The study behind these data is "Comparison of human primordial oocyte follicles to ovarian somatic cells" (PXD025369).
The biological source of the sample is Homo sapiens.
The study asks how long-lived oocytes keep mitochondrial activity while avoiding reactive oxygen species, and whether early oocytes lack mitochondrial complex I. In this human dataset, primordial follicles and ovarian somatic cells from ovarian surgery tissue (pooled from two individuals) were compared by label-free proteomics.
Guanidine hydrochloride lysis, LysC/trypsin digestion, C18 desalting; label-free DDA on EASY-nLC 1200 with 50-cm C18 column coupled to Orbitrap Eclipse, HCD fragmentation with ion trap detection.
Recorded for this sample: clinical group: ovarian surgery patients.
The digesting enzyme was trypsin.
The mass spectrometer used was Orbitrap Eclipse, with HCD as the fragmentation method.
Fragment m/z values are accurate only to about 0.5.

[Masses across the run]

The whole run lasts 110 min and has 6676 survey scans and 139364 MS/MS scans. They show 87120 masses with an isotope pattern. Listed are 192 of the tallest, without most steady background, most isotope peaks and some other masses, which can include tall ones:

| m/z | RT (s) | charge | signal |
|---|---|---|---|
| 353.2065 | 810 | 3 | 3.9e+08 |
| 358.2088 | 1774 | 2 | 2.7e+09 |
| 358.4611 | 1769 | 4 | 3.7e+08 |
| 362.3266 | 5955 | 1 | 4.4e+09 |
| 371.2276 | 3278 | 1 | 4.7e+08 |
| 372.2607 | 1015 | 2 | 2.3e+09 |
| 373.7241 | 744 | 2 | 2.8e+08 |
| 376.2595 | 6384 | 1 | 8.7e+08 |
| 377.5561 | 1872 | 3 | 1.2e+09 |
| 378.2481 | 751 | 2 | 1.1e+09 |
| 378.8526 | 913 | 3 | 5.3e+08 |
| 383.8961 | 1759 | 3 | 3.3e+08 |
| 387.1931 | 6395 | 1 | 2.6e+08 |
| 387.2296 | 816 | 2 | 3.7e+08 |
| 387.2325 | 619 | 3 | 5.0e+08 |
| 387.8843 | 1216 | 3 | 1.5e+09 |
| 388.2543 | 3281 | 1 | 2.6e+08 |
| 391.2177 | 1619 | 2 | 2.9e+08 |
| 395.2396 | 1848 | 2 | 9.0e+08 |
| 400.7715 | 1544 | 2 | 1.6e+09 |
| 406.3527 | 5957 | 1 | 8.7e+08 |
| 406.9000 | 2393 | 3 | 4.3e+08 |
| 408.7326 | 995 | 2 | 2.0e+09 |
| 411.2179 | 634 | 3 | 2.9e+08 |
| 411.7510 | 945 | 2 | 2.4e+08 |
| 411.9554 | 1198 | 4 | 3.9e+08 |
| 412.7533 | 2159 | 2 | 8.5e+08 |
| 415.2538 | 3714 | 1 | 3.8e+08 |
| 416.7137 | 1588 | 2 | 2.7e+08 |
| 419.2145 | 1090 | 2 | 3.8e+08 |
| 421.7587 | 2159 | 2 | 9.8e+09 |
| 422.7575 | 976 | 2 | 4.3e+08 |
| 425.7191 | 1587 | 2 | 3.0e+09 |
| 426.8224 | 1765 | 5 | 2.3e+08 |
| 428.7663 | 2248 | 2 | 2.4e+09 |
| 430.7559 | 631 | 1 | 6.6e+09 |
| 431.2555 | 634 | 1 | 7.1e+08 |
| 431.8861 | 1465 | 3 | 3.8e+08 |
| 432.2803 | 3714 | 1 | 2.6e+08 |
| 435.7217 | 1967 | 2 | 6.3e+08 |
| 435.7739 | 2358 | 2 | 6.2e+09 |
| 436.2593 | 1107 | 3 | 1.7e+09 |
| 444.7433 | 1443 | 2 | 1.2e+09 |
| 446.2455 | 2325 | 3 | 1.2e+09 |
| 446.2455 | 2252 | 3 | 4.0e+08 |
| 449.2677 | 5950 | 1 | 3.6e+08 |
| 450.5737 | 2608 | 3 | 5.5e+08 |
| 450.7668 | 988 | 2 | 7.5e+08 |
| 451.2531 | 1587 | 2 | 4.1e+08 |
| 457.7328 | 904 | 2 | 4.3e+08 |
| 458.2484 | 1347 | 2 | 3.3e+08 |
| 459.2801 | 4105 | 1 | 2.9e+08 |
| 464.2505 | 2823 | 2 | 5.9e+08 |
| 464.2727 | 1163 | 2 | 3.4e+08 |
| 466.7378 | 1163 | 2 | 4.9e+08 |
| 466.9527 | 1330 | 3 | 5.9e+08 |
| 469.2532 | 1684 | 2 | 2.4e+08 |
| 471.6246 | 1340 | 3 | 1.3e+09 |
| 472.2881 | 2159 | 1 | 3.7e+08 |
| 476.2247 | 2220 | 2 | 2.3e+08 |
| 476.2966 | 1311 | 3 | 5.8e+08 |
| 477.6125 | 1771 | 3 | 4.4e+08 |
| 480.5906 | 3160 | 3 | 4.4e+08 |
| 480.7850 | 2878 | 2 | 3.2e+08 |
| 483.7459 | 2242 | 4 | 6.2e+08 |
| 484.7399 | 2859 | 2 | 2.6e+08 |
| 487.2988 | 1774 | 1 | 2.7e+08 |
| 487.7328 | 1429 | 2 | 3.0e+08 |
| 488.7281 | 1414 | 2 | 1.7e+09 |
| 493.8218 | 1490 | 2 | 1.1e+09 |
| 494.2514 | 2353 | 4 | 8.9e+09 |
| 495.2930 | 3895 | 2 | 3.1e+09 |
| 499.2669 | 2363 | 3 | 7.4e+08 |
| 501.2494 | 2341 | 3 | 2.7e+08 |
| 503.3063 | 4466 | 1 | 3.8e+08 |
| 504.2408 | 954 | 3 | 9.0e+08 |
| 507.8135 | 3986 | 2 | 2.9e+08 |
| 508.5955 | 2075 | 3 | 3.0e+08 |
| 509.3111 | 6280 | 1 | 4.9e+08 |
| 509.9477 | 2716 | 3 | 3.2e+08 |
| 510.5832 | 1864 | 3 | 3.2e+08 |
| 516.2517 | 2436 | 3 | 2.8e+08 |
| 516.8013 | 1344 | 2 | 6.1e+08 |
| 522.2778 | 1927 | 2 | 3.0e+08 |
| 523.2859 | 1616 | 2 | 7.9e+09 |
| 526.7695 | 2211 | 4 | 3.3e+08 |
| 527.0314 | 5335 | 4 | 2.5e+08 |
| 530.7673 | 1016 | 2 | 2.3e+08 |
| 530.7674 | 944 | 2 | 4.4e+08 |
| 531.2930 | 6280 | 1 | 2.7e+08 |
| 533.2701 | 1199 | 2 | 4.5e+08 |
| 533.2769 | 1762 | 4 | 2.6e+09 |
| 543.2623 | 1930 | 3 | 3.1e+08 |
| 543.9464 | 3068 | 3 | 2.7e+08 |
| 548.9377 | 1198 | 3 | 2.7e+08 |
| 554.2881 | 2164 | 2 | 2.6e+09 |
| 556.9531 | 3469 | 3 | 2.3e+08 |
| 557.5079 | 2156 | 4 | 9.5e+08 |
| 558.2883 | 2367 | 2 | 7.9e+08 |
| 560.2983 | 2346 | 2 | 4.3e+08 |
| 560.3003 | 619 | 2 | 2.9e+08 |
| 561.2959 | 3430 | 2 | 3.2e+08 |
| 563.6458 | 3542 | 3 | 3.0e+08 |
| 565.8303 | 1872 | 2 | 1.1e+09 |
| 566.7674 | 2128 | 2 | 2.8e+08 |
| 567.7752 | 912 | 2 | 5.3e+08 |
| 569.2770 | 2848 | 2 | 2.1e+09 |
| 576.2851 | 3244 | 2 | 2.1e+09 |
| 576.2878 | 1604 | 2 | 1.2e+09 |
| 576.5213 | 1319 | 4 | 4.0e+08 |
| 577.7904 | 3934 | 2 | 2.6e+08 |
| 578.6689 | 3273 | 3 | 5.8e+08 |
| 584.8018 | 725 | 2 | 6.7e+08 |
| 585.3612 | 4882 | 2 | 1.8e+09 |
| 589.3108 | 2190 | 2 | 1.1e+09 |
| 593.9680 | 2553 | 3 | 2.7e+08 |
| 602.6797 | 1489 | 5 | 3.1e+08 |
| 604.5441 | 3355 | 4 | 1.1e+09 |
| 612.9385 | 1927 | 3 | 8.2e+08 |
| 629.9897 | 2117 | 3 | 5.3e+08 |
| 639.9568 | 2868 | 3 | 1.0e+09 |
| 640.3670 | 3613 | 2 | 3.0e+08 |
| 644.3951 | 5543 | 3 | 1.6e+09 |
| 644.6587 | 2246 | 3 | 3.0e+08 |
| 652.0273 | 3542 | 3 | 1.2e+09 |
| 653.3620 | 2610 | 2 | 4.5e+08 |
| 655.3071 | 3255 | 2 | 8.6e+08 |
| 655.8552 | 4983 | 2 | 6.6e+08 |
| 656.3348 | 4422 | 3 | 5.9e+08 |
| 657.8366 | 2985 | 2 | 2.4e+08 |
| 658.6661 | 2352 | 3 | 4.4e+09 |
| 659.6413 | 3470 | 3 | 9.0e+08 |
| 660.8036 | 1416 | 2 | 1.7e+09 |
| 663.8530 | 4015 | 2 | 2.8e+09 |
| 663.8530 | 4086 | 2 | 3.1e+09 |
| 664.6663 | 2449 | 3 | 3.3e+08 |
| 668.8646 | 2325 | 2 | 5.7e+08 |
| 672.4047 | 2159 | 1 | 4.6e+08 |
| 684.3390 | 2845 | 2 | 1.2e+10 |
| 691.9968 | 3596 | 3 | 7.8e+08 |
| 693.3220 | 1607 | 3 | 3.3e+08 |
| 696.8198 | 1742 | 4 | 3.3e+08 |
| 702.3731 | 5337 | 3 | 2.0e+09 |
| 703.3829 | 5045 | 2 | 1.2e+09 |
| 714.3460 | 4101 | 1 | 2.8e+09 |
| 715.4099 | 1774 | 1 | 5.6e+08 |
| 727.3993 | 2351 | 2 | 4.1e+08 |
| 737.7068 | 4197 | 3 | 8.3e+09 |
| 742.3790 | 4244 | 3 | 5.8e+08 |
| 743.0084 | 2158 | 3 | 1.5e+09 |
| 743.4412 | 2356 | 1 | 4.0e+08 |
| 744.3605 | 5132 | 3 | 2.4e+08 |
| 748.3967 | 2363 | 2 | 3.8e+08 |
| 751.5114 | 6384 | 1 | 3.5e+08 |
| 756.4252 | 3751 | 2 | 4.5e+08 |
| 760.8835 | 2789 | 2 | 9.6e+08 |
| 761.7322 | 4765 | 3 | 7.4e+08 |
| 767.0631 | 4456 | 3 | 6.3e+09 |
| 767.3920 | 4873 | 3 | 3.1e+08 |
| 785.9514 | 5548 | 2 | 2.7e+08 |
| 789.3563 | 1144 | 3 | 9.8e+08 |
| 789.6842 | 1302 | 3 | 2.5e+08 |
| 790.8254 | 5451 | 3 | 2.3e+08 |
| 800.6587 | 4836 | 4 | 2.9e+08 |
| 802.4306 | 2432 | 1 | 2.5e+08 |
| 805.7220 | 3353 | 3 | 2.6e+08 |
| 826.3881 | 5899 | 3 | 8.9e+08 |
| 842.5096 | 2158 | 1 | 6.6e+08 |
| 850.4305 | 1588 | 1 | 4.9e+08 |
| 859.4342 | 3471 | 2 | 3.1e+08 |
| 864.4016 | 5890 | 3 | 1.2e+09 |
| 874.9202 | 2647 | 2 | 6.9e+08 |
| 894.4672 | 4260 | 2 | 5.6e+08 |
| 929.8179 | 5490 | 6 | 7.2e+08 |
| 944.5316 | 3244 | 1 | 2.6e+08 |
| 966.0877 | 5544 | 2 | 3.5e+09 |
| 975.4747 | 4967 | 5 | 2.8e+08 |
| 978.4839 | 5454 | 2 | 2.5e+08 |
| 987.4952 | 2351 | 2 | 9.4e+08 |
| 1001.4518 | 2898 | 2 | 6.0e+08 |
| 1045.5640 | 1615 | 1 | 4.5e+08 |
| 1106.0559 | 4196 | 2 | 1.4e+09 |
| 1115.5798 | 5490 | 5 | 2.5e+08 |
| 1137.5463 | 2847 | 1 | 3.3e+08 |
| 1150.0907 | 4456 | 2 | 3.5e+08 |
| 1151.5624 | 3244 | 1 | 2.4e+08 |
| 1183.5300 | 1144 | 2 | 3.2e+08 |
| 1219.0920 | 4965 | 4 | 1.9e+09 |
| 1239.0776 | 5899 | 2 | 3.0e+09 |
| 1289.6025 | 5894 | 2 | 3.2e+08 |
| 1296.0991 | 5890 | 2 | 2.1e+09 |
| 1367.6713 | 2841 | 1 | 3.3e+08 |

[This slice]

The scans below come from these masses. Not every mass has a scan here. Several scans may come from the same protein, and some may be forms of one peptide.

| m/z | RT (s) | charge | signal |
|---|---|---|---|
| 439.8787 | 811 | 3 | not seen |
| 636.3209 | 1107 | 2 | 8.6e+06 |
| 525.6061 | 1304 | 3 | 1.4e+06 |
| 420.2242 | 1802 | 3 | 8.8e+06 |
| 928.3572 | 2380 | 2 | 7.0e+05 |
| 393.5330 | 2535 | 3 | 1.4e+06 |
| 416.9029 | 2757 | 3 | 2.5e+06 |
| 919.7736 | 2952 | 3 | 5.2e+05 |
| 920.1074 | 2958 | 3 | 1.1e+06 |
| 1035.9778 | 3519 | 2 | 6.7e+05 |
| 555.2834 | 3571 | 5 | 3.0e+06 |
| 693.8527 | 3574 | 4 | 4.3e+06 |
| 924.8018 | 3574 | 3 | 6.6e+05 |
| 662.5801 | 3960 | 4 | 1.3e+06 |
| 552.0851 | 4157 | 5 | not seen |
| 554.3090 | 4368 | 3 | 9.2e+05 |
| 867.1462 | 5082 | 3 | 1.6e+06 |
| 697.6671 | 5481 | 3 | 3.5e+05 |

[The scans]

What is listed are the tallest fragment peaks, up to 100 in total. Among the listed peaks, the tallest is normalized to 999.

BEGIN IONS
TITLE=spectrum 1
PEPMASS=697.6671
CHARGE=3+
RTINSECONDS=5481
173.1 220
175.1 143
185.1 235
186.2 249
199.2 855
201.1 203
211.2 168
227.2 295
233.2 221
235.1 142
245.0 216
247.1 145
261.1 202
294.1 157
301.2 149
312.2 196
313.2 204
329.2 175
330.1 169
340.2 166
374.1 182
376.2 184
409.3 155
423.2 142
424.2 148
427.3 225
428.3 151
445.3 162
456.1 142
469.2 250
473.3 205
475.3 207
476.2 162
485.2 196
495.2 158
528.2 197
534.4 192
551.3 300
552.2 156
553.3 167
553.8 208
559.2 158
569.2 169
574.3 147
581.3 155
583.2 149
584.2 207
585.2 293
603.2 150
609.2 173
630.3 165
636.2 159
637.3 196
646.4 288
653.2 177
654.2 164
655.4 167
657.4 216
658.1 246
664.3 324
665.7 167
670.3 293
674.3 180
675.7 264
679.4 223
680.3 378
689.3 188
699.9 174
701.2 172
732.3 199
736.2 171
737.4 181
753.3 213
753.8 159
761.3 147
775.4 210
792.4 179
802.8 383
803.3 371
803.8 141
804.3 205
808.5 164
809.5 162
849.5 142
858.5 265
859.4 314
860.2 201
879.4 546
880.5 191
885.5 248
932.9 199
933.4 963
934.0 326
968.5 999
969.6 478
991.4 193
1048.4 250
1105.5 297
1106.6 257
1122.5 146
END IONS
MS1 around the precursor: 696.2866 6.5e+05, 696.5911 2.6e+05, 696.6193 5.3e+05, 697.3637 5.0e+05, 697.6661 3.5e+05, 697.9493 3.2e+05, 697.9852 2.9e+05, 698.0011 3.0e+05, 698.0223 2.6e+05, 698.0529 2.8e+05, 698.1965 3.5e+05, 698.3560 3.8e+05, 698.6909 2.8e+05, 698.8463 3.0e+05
Call: ATSNVFAMFDQSQIQEFK
Conf.: 99%
Next best: n/a
Protein: Myosin regulatory light polypeptide 9 (MYL9, P24844) (or a close relative)
Identified fragments: y(2) at 294.1, y(3) at 423.2, y(4) at 551.3, y(5) at 664.3, y(6) at 792.4, y(7) at 879.4, y(9) at 1122.5, y(14)^2 at 859.4, b(2) at 173.1, b(4) at 374.1, b(5) at 473.3, y(7) 13C at 880.5

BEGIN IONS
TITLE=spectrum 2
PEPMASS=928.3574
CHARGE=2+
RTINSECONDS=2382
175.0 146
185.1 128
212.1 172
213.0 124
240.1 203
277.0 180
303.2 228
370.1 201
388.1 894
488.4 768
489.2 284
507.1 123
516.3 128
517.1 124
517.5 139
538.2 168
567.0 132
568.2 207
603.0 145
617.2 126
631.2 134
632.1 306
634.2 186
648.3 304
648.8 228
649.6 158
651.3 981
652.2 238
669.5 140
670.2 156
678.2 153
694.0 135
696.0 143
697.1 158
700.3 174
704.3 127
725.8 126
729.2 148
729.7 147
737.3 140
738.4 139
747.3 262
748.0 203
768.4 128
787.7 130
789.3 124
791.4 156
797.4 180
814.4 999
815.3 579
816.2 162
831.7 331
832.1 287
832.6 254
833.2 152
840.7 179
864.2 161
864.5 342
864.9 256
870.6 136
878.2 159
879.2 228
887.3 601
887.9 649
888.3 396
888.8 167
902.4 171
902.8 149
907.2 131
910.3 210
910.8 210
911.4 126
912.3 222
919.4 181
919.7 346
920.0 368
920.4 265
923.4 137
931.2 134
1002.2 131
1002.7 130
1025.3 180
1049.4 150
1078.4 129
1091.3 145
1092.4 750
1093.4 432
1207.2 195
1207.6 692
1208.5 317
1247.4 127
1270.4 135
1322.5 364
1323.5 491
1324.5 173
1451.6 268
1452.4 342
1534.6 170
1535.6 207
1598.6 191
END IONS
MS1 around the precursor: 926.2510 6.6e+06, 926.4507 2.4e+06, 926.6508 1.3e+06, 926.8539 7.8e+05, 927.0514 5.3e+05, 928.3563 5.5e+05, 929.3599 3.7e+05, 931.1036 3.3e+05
Call: QEM[Oxidation]EDDYDYYGQQR
Conf.: 99%
Next best: n/a
Protein: Zinc finger and BTB domain-containing protein 20 (ZBTB20, Q9HC78)
Identified fragments: y(1) at 175.0, y(2) at 303.2, y(4) at 488.4, y(5) at 651.3, y(6) at 814.4, y(8) at 1092.4, y(9) at 1207.6, y(10) at 1322.5, y(11) at 1451.6, y(12) at 1598.6, y(13)^2 at 864.5, y(6)-17 at 797.4, b(2)-18 at 240.1, b(3)-17 at 388.1, b(4)-18 at 516.3, b(5)-18 at 631.2, b(5)-17 at 632.1, b(6)-17 at 747.3, b(7)-17 at 910.3, b(8)-17 at 1025.3, b(12)-18 at 1535.6, precursor-18^2 at 919.7, y(4) 13C at 489.2, y(5) 13C at 652.2, y(6) 13C at 815.3, y(8) 13C at 1093.4, y(9) 13C at 1208.5

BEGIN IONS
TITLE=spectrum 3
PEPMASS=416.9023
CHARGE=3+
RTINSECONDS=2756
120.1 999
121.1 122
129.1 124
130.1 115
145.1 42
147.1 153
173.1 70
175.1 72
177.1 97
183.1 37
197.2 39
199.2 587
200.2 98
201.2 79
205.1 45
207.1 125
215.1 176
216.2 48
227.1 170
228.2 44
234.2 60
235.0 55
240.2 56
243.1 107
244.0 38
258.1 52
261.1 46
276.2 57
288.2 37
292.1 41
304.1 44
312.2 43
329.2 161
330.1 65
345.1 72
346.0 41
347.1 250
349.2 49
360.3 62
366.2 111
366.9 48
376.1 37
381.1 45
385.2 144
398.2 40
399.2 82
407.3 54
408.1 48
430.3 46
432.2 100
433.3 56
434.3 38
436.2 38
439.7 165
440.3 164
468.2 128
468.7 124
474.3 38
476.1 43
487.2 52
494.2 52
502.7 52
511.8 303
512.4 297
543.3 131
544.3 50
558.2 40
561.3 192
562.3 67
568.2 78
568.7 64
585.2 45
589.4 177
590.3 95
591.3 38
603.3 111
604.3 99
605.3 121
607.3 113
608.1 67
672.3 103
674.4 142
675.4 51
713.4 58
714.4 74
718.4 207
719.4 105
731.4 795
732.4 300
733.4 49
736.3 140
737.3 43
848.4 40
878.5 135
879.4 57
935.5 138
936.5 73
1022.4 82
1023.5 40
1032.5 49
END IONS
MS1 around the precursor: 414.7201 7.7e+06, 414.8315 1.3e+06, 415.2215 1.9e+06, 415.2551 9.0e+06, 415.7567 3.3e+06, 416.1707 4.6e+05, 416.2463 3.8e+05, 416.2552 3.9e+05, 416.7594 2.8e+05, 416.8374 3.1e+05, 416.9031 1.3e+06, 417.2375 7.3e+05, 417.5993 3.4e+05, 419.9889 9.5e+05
Call: LLSGFGLEREK
Conf.: 99%
Next best: n/a
Protein: Tensin-1 (TNS1, Q9HBL0)
Identified fragments: y(1) at 147.1, y(2) at 276.2, y(3) at 432.2, y(4) at 561.3, y(5) at 674.4, y(6) at 731.4, y(6)^2 at 366.2, y(7) at 878.5, y(7)^2 at 439.7, y(8) at 935.5, y(8)^2 at 468.2, y(9) at 1022.4, y(9)^2 at 511.8, b(2) at 227.1, b(9)^2 at 487.2, y(1)-18 at 129.1, a(2) at 199.2, Imm-F at 120.1, y(4) 13C at 562.3, y(5) 13C at 675.4, y(6) 13C at 732.4, y(7) 13C at 879.4, y(8) 13C at 936.5, y(9) 13C at 1023.5

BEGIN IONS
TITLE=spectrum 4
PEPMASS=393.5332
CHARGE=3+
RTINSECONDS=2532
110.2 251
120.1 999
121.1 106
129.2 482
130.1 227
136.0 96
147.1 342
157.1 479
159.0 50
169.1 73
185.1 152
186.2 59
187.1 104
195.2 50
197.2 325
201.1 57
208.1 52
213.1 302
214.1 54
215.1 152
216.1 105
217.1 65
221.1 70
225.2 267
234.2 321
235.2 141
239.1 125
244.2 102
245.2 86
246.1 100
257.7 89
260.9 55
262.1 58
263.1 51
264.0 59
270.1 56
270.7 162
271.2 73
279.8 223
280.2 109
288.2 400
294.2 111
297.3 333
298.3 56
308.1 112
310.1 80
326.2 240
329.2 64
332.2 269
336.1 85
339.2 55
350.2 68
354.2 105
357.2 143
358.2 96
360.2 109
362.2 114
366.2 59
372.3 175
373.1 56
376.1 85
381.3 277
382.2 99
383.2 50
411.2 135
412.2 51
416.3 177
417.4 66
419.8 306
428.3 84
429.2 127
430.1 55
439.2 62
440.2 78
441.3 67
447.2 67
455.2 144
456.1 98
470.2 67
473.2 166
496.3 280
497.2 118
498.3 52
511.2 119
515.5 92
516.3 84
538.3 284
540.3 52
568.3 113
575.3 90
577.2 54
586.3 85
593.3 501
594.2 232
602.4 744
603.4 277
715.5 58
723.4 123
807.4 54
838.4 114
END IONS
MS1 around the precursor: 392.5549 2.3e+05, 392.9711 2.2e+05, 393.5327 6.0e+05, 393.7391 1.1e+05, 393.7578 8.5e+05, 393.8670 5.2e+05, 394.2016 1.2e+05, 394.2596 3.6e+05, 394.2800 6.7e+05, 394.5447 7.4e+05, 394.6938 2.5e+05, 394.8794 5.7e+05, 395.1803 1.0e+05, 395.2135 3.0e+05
Call: FSHTLPDFSK
Conf.: 99%
Next best: n/a
Protein: Tensin-1 (TNS1, Q9HBL0)
Identified fragments: y(1) at 147.1, y(2) at 234.2, y(3) at 381.3, y(4) at 496.3, y(5) at 593.3, y(5)^2 at 297.3, y(7) at 807.4, b(3) at 372.3, b(5) at 586.3, y(1)-18 at 129.2, b(5)-18 at 568.3, Imm-H at 110.2, Imm-F at 120.1, b(3) 13C at 373.1, y(3) 13C at 382.2, y(4) 13C at 497.2, y(5) 13C at 594.2

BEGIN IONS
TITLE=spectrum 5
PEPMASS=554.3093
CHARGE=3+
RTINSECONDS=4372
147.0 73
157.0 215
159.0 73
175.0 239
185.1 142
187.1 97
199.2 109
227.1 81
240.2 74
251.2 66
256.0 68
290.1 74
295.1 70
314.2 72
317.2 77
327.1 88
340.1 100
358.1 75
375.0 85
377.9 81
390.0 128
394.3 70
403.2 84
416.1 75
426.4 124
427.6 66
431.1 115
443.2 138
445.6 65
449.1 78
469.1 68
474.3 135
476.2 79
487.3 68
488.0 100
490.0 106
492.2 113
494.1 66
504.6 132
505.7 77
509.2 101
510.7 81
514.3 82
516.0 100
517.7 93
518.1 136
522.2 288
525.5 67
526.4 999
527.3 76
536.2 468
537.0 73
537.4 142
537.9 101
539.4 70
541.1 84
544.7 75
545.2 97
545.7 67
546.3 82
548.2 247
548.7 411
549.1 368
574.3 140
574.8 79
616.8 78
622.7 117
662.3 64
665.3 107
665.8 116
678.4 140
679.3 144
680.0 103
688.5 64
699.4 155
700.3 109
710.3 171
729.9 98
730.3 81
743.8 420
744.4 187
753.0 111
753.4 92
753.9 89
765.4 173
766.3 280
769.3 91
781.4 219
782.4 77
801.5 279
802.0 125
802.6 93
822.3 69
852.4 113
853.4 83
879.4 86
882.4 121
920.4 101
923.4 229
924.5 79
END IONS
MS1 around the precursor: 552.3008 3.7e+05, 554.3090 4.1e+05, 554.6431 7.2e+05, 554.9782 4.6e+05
Call: RELDRLLSGFGLER
Conf.: 99%
Next best: n/a
Protein: Tensin-1 (TNS1, Q9HBL0)
Identified fragments: y(1) at 175.0, y(4) at 474.3, y(6) at 678.4, y(7) at 765.4, y(10)^2 at 574.3, y(12)^2 at 688.5, y(13)^2 at 753.0, b(4) at 514.3, b(13)^2 at 743.8, b(12)^2 or y(12)-18^2 at 679.3, precursor-18^3 at 548.7

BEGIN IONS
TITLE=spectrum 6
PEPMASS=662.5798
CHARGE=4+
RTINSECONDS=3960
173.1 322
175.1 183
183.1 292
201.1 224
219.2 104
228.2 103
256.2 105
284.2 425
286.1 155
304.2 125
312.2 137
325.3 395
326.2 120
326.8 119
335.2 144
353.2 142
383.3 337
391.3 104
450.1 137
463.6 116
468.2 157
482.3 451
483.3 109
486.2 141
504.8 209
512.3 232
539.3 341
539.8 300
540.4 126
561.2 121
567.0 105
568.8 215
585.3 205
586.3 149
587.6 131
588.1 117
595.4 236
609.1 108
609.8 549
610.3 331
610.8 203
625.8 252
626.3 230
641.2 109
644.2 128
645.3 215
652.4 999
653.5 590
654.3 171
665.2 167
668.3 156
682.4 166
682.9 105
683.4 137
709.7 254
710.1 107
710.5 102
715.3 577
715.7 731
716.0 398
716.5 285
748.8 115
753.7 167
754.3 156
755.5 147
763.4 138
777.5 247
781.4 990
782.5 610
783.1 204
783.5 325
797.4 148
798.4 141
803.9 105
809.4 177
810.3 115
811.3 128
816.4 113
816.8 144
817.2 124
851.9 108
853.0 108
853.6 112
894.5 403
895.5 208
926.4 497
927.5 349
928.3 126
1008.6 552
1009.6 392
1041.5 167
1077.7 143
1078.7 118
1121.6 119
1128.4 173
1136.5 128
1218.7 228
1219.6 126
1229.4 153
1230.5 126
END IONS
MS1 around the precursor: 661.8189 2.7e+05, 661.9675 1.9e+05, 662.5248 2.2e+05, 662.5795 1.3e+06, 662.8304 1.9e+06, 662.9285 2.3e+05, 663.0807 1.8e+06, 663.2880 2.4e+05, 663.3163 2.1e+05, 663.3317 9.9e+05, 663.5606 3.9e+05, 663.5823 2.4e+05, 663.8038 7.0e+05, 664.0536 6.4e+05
Call: EATSDPSRTPEEEPLNLEGLVAHR
Conf.: 99%
Next best: n/a
Protein: Tensin-1 (TNS1, Q9HBL0)
Identified fragments: y(1) at 175.1, y(2) at 312.2, y(3) at 383.3, y(4) at 482.3, y(5) at 595.4, y(6) at 652.4, y(6)^2 at 326.8, y(7) at 781.4, y(8) at 894.5, y(9) at 1008.6, y(11) at 1218.7, y(15)^2 at 851.9, b(2) at 201.1, b(13)^2 at 715.3, y(7)-18 at 763.4, b(2)-18 at 183.1, b(3)-18 at 284.2, b(5)-18 at 486.2, a(2) at 173.1, y(4) 13C at 483.3, y(7) 13C at 782.5, y(8) 13C at 895.5, y(9) 13C at 1009.6, y(11) 13C at 1219.6

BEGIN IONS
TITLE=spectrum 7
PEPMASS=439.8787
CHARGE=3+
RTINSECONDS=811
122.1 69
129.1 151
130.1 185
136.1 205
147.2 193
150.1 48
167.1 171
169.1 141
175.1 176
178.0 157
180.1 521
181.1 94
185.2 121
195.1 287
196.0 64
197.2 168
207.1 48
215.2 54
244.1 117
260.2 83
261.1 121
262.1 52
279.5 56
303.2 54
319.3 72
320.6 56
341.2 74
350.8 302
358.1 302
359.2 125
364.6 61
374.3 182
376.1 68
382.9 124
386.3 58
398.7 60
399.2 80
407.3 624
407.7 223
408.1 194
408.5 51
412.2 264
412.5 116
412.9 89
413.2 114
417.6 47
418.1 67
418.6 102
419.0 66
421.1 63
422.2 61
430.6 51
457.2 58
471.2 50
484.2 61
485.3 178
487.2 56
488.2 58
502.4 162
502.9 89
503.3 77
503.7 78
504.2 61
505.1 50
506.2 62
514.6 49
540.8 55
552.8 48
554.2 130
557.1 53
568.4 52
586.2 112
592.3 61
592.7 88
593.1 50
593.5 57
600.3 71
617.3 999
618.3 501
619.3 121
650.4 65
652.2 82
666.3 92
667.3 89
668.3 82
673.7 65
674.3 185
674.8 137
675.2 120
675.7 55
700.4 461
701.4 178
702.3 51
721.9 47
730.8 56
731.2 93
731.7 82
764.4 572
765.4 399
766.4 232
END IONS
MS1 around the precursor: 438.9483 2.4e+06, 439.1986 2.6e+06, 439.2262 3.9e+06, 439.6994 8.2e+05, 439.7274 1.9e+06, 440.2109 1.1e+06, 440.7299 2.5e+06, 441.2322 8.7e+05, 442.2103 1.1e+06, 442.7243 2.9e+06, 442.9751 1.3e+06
Call: none found

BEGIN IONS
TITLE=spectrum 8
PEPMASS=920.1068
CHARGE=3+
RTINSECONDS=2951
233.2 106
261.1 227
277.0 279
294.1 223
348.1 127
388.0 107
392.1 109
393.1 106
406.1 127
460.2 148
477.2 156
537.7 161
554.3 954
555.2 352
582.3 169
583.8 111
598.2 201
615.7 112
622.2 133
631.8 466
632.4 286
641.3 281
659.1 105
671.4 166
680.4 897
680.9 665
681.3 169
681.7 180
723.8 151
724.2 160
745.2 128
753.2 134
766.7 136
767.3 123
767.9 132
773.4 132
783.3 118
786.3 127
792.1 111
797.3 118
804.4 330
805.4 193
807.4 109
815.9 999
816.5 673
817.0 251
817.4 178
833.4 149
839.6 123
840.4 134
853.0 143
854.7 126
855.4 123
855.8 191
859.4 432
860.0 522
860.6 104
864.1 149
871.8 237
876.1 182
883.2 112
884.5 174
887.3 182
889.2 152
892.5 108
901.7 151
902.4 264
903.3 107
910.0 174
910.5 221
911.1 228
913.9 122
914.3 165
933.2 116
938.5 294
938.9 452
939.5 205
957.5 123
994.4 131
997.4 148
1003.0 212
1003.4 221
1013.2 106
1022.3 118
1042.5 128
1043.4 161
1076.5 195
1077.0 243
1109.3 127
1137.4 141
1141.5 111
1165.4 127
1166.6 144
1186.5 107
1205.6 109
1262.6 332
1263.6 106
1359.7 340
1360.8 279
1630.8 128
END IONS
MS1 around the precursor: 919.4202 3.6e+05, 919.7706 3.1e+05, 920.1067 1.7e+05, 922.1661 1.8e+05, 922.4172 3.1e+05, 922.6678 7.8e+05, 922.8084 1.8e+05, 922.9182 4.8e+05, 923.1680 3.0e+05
Call: EAFEEM[Oxidation]EGTSPSSPPPSGVRSPPGLAK at M+1
Conf.: 99%
Next best: n/a
Protein: Tensin-1 (TNS1, Q9HBL0)
Identified fragments: y(4) at 388.0, y(6) at 582.3, y(12) at 1165.4, y(13) at 1262.6, y(13)^2 at 631.8, y(14) at 1359.7, y(14)^2 at 680.4, y(15)^2 at 723.8, y(16)^2 at 767.3, y(17) at 1630.8, y(17)^2 at 815.9, y(18)^2 at 859.4, y(19)^2 at 910.0, y(20)^2 at 938.9, y(21)^2 at 1003.4, y(22)^2 at 1076.5, y(24)^3 at 804.4, b(3) at 348.1, b(4) at 477.2, b(6) at 753.2, b(9)-18 at 1022.3, b(10)-18 at 1109.3, precursor-18^3 at 913.9, y(13) 13C at 1263.6, y(14) 13C at 1360.8

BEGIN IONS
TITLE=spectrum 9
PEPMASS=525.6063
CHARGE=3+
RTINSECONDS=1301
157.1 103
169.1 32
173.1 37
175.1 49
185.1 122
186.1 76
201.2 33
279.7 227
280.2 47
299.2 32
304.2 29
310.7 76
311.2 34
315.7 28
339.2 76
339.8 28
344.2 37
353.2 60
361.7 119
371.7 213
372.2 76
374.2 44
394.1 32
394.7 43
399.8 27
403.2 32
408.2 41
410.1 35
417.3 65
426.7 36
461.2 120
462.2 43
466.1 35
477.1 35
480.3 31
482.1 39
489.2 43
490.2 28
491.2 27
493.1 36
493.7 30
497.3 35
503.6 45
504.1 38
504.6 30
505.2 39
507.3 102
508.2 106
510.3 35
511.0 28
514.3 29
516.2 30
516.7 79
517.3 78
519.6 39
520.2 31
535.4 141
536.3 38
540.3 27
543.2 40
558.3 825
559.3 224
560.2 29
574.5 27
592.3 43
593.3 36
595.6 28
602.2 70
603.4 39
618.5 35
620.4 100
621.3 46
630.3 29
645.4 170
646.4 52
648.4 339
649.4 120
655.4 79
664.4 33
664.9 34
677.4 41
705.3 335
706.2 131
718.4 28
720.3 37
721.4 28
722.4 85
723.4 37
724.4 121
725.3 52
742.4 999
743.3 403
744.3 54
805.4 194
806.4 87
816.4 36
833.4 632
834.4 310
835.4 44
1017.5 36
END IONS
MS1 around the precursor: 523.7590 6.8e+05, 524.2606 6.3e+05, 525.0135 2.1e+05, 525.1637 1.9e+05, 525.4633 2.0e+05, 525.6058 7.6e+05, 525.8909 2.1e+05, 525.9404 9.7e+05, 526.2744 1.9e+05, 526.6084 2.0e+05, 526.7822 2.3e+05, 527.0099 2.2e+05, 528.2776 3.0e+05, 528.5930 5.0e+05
Call: FRSGSLGQPSPSAQR
Conf.: 99%
Next best: n/a
Protein: Tensin-1 (TNS1, Q9HBL0)
Identified fragments: y(1) at 175.1, y(4) at 461.2, y(5) at 558.3, y(5)^2 at 279.7, y(6) at 645.4, y(7) at 742.4, y(7)^2 at 371.7, b(2) at 304.2, b(5) at 535.4, b(6) at 648.4, b(7) at 705.3, b(8) at 833.4, b(8)^2 at 417.3, b(10) at 1017.5, y(1)-18 at 157.1, y(5)-18 at 540.3, y(7)-18 at 724.4, b(5)-18 at 517.3, a(5) at 507.3, a(6) at 620.4, a(8) at 805.4, y(4) 13C at 462.2, b(5) 13C at 536.3, y(5) 13C at 559.3, y(6) 13C at 646.4, b(6) 13C at 649.4, b(7) 13C at 706.2, y(7) 13C at 743.3, b(8) 13C at 834.4

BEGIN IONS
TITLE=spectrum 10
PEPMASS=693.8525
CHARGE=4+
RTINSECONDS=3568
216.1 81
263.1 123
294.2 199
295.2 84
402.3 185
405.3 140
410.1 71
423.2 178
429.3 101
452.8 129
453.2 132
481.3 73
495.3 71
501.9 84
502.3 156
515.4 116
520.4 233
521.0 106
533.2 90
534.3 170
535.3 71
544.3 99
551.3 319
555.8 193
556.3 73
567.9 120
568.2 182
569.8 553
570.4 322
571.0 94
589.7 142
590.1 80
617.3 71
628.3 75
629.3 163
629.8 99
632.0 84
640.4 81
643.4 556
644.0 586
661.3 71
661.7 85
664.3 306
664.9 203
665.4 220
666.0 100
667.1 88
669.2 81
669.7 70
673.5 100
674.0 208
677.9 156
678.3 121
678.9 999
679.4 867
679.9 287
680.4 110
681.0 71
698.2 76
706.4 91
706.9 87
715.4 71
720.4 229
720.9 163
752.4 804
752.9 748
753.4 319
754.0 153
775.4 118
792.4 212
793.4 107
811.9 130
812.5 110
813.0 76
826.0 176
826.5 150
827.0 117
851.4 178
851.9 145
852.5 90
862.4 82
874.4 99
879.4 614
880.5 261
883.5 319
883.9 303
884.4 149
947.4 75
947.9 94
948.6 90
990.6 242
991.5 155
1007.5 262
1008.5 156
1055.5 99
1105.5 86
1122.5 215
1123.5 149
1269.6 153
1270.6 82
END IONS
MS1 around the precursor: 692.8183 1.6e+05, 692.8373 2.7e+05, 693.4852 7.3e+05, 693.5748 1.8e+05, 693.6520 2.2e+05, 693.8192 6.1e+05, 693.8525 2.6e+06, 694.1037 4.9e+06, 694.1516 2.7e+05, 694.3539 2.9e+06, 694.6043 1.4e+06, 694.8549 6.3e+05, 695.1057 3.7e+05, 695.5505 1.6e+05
Against scan 1, the neutral mass is about 681.40 Da heavier. The peaks in common include that scan's y(2), y(3), y(4), y(5), y(6), y(7) and y(9).
Call: KRPQRATSNVFAM[Oxidation]FDQSQIQEFK
Conf.: 99%
Next best: n/a
Protein: Myosin regulatory light polypeptide 9 (MYL9, P24844) (or a close relative)
Identified fragments: y(2) at 294.2, y(3) at 423.2, y(4) at 551.3, y(5) at 664.3, y(6) at 792.4, y(7) at 879.4, y(8) at 1007.5, y(9) at 1122.5, y(10) at 1269.6, b(9)^2 at 520.4, b(10)^2 at 569.8, b(11)^2 at 643.4, b(12)^2 at 678.9, b(13)^2 at 752.4, b(14)^2 at 826.0, b(15)^2 at 883.5, b(16)^2 at 947.9, b(18)^2 at 1055.5, y(4)-18 at 533.2, y(6)-17 at 775.4, y(7)-17 at 862.4, y(9)-17 at 1105.5, b(6)-17 at 720.4, y(6) 13C at 793.4, y(7) 13C at 880.5, y(8) 13C at 1008.5, y(9) 13C at 1123.5, y(10) 13C at 1270.6

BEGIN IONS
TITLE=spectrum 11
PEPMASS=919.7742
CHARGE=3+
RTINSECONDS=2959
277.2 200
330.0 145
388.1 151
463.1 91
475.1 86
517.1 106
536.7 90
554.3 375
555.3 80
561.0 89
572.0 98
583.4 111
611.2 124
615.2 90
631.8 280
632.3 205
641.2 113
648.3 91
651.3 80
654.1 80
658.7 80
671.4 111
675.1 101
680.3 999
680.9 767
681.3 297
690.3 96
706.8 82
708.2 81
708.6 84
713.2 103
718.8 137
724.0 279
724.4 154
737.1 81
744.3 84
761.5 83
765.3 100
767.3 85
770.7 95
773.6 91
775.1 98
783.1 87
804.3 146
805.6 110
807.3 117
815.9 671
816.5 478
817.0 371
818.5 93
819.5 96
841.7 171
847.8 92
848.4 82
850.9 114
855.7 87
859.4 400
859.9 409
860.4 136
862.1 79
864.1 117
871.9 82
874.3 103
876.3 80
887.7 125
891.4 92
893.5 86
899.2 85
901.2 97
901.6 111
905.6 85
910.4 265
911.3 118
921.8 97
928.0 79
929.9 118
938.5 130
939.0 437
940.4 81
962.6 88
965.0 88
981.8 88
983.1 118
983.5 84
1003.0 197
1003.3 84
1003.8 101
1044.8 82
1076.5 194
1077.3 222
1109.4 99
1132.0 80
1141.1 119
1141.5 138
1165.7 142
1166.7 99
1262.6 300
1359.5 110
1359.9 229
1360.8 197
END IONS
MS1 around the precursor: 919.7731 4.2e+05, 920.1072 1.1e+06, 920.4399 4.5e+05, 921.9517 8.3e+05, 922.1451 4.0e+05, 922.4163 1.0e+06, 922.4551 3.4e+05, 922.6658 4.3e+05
Call: EAFEEM[Oxidation]EGTSPSSPPPSGVRSPPGLAK
Conf.: 99%
Next best: n/a
Protein: Tensin-1 (TNS1, Q9HBL0)
Identified fragments: y(4) at 388.1, y(12) at 1165.7, y(13) at 1262.6, y(13)^2 at 631.8, y(14) at 1359.5, y(14)^2 at 680.3, y(15)^2 at 724.0, y(16)^2 at 767.3, y(17)^2 at 815.9, y(18)^2 at 859.9, y(20)^2 at 938.5, y(21)^2 at 1003.0, y(22)^2 at 1076.5, y(23)^2 at 1141.1, b(20)^2 at 1044.8, y(7)-18 at 651.3, b(3)-18 at 330.0, y(12) 13C at 1166.7

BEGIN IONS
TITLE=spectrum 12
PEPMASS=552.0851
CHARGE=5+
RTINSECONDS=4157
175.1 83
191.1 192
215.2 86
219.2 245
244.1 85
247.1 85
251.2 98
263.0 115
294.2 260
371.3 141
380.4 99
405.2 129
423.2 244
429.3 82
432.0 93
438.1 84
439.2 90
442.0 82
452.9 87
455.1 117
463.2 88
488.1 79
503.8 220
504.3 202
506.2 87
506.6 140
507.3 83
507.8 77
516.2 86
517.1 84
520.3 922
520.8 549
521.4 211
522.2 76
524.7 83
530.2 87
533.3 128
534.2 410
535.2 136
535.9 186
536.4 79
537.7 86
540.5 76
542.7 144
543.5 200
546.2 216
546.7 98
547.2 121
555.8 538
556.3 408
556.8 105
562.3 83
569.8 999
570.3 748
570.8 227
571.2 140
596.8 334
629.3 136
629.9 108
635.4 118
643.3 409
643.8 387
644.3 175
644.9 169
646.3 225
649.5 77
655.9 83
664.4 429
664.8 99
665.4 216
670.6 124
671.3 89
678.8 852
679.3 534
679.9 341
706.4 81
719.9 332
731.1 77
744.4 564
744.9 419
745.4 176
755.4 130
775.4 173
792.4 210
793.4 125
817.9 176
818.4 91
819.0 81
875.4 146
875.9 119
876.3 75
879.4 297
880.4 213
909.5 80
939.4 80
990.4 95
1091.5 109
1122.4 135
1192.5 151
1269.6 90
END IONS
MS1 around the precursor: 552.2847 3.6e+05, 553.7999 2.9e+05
Against scan 10, the neutral mass is about 15.99 Da lighter. The peaks in common include scan 10's b(12)^2, y(2), y(3), y(5), y(6), y(7), y(9) and y(10). Shifted by that mass, divided by the ion's charge: scan 10's b(13)^2 to 744.4, b(14)^2 to 817.9, b(15)^2 to 875.4.
Call: KRPQRATSNVFAMFDQSQIQEFK
Conf.: 99%
Next best: n/a
Protein: Myosin regulatory light polypeptide 9 (MYL9, P24844) (or a close relative)
Identified fragments: y(2) at 294.2, y(3) at 423.2, y(5) at 664.4, y(6) at 792.4, y(7) at 879.4, y(9) at 1122.4, y(10) at 1269.6, b(9)^2 at 520.3, b(10)^2 at 569.8, b(11)^2 at 643.3, b(12)^2 at 678.8, b(13)^2 at 744.4, b(14)^2 at 817.9, b(15)^2 at 875.4, b(16)^2 at 939.4, y(3)-18 at 405.2, y(4)-18 at 533.3, y(6)-17 at 775.4, b(5)-17 at 649.5, y(6) 13C at 793.4, y(7) 13C at 880.4

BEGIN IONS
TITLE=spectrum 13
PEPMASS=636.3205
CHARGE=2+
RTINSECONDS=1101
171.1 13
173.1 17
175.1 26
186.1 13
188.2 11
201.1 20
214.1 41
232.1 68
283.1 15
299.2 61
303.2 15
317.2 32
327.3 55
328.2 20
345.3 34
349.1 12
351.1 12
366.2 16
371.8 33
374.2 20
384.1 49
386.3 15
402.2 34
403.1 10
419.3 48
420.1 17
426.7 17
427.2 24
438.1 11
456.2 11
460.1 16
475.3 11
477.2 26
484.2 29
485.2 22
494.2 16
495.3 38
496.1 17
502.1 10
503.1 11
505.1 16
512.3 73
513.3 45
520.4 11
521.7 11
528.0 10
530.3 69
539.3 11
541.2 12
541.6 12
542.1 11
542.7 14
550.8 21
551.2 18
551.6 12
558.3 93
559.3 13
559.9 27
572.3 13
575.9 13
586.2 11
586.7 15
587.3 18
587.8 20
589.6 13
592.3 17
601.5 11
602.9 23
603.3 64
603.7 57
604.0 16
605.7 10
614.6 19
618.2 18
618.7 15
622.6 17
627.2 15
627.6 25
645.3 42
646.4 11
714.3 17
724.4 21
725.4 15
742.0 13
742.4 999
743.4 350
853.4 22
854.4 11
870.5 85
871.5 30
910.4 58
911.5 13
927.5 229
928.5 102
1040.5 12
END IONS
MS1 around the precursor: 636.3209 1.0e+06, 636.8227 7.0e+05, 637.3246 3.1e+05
Compared with scan 9, this peptide measures about 303.17 Da lighter. Recurring here: scan 9's y(1), y(5), y(6), y(7) and y(7)^2. Moved by the same mass: scan 9's b(5) to 232.1 (b(3) here), b(6) to 345.3 (b(4) here), b(7) to 402.2 (b(5) here), b(8) to 530.3 (b(6) here).
Call: SGSLGQPSPSAQR
Conf.: 99%
Next best: n/a
Protein: Tensin-1 (TNS1, Q9HBL0)
Identified fragments: y(1) at 175.1, y(5) at 558.3, y(6) at 645.3, y(7) at 742.4, y(7)^2 at 371.8, y(8) at 870.5, y(9) at 927.5, b(3) at 232.1, b(4) at 345.3, b(5) at 402.2, b(6) at 530.3, y(7)-18 at 724.4, y(8)-17 at 853.4, y(9)-17 at 910.4, b(3)-18 at 214.1, b(4)-18 at 327.3, b(5)-18 at 384.1, b(6)-18 at 512.3, a(4) at 317.2, b(5) 13C at 403.1, y(5) 13C at 559.3, y(6) 13C at 646.4, y(7) 13C at 743.4, y(8)-17 13C at 854.4, y(8) 13C at 871.5, y(9)-17 13C at 911.5, y(9) 13C at 928.5

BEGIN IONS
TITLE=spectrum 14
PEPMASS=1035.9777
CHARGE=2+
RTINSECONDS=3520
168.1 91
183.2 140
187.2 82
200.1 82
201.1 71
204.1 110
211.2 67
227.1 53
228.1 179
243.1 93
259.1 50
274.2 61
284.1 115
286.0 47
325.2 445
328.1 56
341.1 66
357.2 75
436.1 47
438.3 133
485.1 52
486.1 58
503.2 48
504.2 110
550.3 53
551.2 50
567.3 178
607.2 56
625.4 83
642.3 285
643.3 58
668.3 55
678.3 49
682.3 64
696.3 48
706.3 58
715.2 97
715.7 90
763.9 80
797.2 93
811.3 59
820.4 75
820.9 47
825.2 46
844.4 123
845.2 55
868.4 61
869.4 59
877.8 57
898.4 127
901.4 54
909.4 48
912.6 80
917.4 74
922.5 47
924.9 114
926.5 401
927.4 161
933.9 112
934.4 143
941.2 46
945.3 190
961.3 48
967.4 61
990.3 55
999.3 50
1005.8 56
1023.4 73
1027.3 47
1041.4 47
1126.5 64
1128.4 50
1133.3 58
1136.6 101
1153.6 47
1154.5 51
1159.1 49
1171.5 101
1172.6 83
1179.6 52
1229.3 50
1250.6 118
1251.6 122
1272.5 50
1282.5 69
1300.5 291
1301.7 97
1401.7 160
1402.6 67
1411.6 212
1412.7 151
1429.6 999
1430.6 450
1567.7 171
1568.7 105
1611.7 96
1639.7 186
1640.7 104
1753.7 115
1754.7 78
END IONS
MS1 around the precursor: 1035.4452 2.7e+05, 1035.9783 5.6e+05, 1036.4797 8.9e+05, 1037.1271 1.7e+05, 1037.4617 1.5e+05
Call: EATSDPSRTPEEEPLNLEG
Conf.: 99%
Next best: n/a
Protein: Tensin-1 (TNS1, Q9HBL0)
Identified fragments: y(6) at 642.3, y(10) at 1126.5, y(14) at 1567.7, b(5) at 504.2, b(8) at 844.4, b(9) at 945.3, b(11) at 1171.5, b(12) at 1300.5, b(13) at 1429.6, b(13)^2 at 715.2, b(14)^2 at 763.9, b(15) at 1639.7, b(16) at 1753.7, b(17)^2 at 933.9, b(2)-18 at 183.2, b(3)-18 at 284.1, b(5)-18 at 486.1, b(11)-18 at 1153.6, b(11)-17 at 1154.5, b(12)-18 at 1282.5, b(13)-18 at 1411.6, a(3) at 274.2, a(9) at 917.4, a(12) at 1272.5, a(15) at 1611.7, y(6) 13C at 643.3, b(11) 13C at 1172.6, b(13)-18 13C at 1412.7, b(13) 13C at 1430.6, y(14) 13C at 1568.7, b(15) 13C at 1640.7, b(16) 13C at 1754.7

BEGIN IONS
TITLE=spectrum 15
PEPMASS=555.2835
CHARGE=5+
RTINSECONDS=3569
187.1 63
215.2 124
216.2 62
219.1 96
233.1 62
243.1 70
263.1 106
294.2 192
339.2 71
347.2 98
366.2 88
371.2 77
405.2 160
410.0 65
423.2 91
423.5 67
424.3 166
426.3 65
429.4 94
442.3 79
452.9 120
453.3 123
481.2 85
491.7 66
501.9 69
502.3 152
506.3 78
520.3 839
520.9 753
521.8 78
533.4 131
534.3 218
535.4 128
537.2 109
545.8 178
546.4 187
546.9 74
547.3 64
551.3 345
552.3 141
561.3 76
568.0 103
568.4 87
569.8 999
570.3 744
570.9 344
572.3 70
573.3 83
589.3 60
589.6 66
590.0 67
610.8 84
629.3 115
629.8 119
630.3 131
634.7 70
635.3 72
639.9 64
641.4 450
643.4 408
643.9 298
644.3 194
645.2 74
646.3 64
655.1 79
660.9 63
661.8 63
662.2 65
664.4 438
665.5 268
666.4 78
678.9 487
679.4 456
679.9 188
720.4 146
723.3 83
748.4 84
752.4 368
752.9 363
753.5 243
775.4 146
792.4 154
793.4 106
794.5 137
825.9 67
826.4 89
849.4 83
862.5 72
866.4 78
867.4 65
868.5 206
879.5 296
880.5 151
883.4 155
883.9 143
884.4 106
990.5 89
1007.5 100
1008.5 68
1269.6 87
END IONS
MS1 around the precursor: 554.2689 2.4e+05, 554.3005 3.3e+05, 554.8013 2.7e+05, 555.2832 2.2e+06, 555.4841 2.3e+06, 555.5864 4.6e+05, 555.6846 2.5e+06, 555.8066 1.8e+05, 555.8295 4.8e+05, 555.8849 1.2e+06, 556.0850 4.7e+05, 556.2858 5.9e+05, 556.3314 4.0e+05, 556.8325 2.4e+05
The same neutral mass as scan 10, in a different charge state and at about the same time. Recurring here: that scan's y(2), y(3), y(4), y(5), y(6), y(7), y(8) and y(10).
Call: KRPQRATSNVFAM[Oxidation]FDQSQIQEFK
Conf.: 99%
Next best: n/a
Protein: Myosin regulatory light polypeptide 9 (MYL9, P24844) (or a close relative)
Identified fragments: y(2) at 294.2, y(3) at 423.2, y(4) at 551.3, y(5) at 664.4, y(6) at 792.4, y(7) at 879.5, y(8) at 1007.5, y(10) at 1269.6, b(9)^2 at 520.3, b(10)^2 at 569.8, b(11)^2 at 643.4, b(12)^2 at 678.9, b(13)^2 at 752.4, b(14)^2 at 826.4, b(15)^2 at 883.4, y(3)-18 at 405.2, y(4)-18 at 533.4, y(4)-17 at 534.3, y(6)-17 at 775.4, y(7)-17 at 862.5, y(8)-17 at 990.5, b(6)-17 at 720.4, y(4) 13C at 552.3, y(7) 13C at 880.5, y(8) 13C at 1008.5

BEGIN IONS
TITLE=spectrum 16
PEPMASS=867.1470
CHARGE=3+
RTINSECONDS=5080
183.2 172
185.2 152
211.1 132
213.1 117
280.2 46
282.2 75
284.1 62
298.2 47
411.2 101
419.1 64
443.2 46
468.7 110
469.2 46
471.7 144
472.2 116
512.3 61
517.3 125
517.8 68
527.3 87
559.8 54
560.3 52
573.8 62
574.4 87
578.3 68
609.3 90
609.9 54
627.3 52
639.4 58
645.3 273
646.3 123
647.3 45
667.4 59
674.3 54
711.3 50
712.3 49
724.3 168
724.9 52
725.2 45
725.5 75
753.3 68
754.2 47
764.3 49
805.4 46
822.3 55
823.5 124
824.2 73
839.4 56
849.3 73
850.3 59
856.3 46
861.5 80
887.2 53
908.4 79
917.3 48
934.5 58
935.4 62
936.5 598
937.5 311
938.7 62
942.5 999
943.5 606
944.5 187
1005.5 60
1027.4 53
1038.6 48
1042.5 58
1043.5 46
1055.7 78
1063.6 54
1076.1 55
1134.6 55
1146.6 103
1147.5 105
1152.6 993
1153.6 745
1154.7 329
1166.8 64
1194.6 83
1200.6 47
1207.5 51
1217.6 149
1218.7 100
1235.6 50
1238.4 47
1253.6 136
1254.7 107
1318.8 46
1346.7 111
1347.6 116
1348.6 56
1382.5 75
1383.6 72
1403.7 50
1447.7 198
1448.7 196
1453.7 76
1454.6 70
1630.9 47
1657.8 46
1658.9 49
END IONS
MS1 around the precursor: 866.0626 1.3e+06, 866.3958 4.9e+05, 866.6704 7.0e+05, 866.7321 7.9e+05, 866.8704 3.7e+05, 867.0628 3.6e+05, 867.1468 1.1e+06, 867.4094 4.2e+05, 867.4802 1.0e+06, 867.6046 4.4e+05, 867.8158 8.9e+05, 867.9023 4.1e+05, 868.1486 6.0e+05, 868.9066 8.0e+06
Call: LVASRPSPQPLAETPIPSLPEFPR
Conf.: 99%
Next best: n/a
Protein: Tensin-1 (TNS1, Q9HBL0)
Identified fragments: y(3) at 419.1, y(5) at 645.3, y(8) at 942.5, y(8)^2 at 471.7, y(9) at 1055.7, y(10) at 1152.6, y(11) at 1253.6, y(13) at 1453.7, y(22)^2 at 1194.6, b(2) at 213.1, b(3) at 284.1, b(5) at 527.3, b(7) at 711.3, b(9) at 936.5, b(9)^2 at 468.7, b(10)^2 at 517.3, b(11) at 1146.6, b(11)^2 at 573.8, b(12) at 1217.6, b(12)^2 at 609.3, b(13) at 1346.7, b(14) at 1447.7, b(14)^2 at 724.3, b(16) at 1657.8, y(9)-17 at 1038.6, y(10)-18 at 1134.6, y(11)-18 at 1235.6, b(12)-17 at 1200.6, a(2) at 185.2, y(15)-18^2 or y(23)-18^3 at 823.5, y(5) 13C at 646.3, b(9) 13C at 937.5, y(8) 13C at 943.5, y(10) 13C at 1153.6, b(12) 13C at 1218.7, y(11) 13C at 1254.7, b(13) 13C at 1347.6, b(14) 13C at 1448.7, y(13) 13C at 1454.6, b(16) 13C at 1658.9

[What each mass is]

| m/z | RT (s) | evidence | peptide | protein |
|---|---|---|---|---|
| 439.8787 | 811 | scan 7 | unknown | - |
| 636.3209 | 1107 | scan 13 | SGSLGQPSPSAQR | TNS1 |
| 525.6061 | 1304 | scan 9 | FRSGSLGQPSPSAQR | TNS1 |
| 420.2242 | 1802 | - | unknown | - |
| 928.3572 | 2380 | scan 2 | QEM[Oxidation]EDDYDYYGQQR | ZBTB20 |
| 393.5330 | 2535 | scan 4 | FSHTLPDFSK | TNS1 |
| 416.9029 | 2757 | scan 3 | LLSGFGLEREK | TNS1 |
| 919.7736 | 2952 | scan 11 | EAFEEM[Oxidation]EGTSPSSPPPSGVRSPPGLAK | TNS1 |
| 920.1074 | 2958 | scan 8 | EAFEEM[Oxidation]EGTSPSSPPPSGVRSPPGLAK at M+1 | TNS1 |
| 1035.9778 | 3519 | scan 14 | EATSDPSRTPEEEPLNLEG | TNS1 |
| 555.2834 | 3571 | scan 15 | KRPQRATSNVFAM[Oxidation]FDQSQIQEFK | MYL9 (or a close relative) |
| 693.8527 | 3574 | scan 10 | KRPQRATSNVFAM[Oxidation]FDQSQIQEFK | MYL9 (or a close relative) |
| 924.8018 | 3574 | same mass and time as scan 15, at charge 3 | KRPQRATSNVFAM[Oxidation]FDQSQIQEFK | MYL9 (or a close relative) |
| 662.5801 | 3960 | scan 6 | EATSDPSRTPEEEPLNLEGLVAHR | TNS1 |
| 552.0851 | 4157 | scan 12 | KRPQRATSNVFAMFDQSQIQEFK | MYL9 (or a close relative) |
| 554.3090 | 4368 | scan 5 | RELDRLLSGFGLER | TNS1 |
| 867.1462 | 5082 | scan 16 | LVASRPSPQPLAETPIPSLPEFPR | TNS1 |
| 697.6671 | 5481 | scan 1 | ATSNVFAMFDQSQIQEFK | MYL9 (or a close relative) |

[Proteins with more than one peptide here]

- Scans 1, 10, 12 and 15: 2 peptides of Myosin regulatory light polypeptide 9 (MYL9, P24844). These scans cover residues 13-35 of its 172 residues. Each could also come from a close relative.
- Scans 3, 4, 5, 6, 8, 9, 11, 13, 14 and 16: 9 peptides of Tensin-1 (TNS1, Q9HBL0). These scans cover residues 563-578, 800-823, 977-1000, 1076-1102, 1219-1233 and 1534-1543 of its 1839 residues.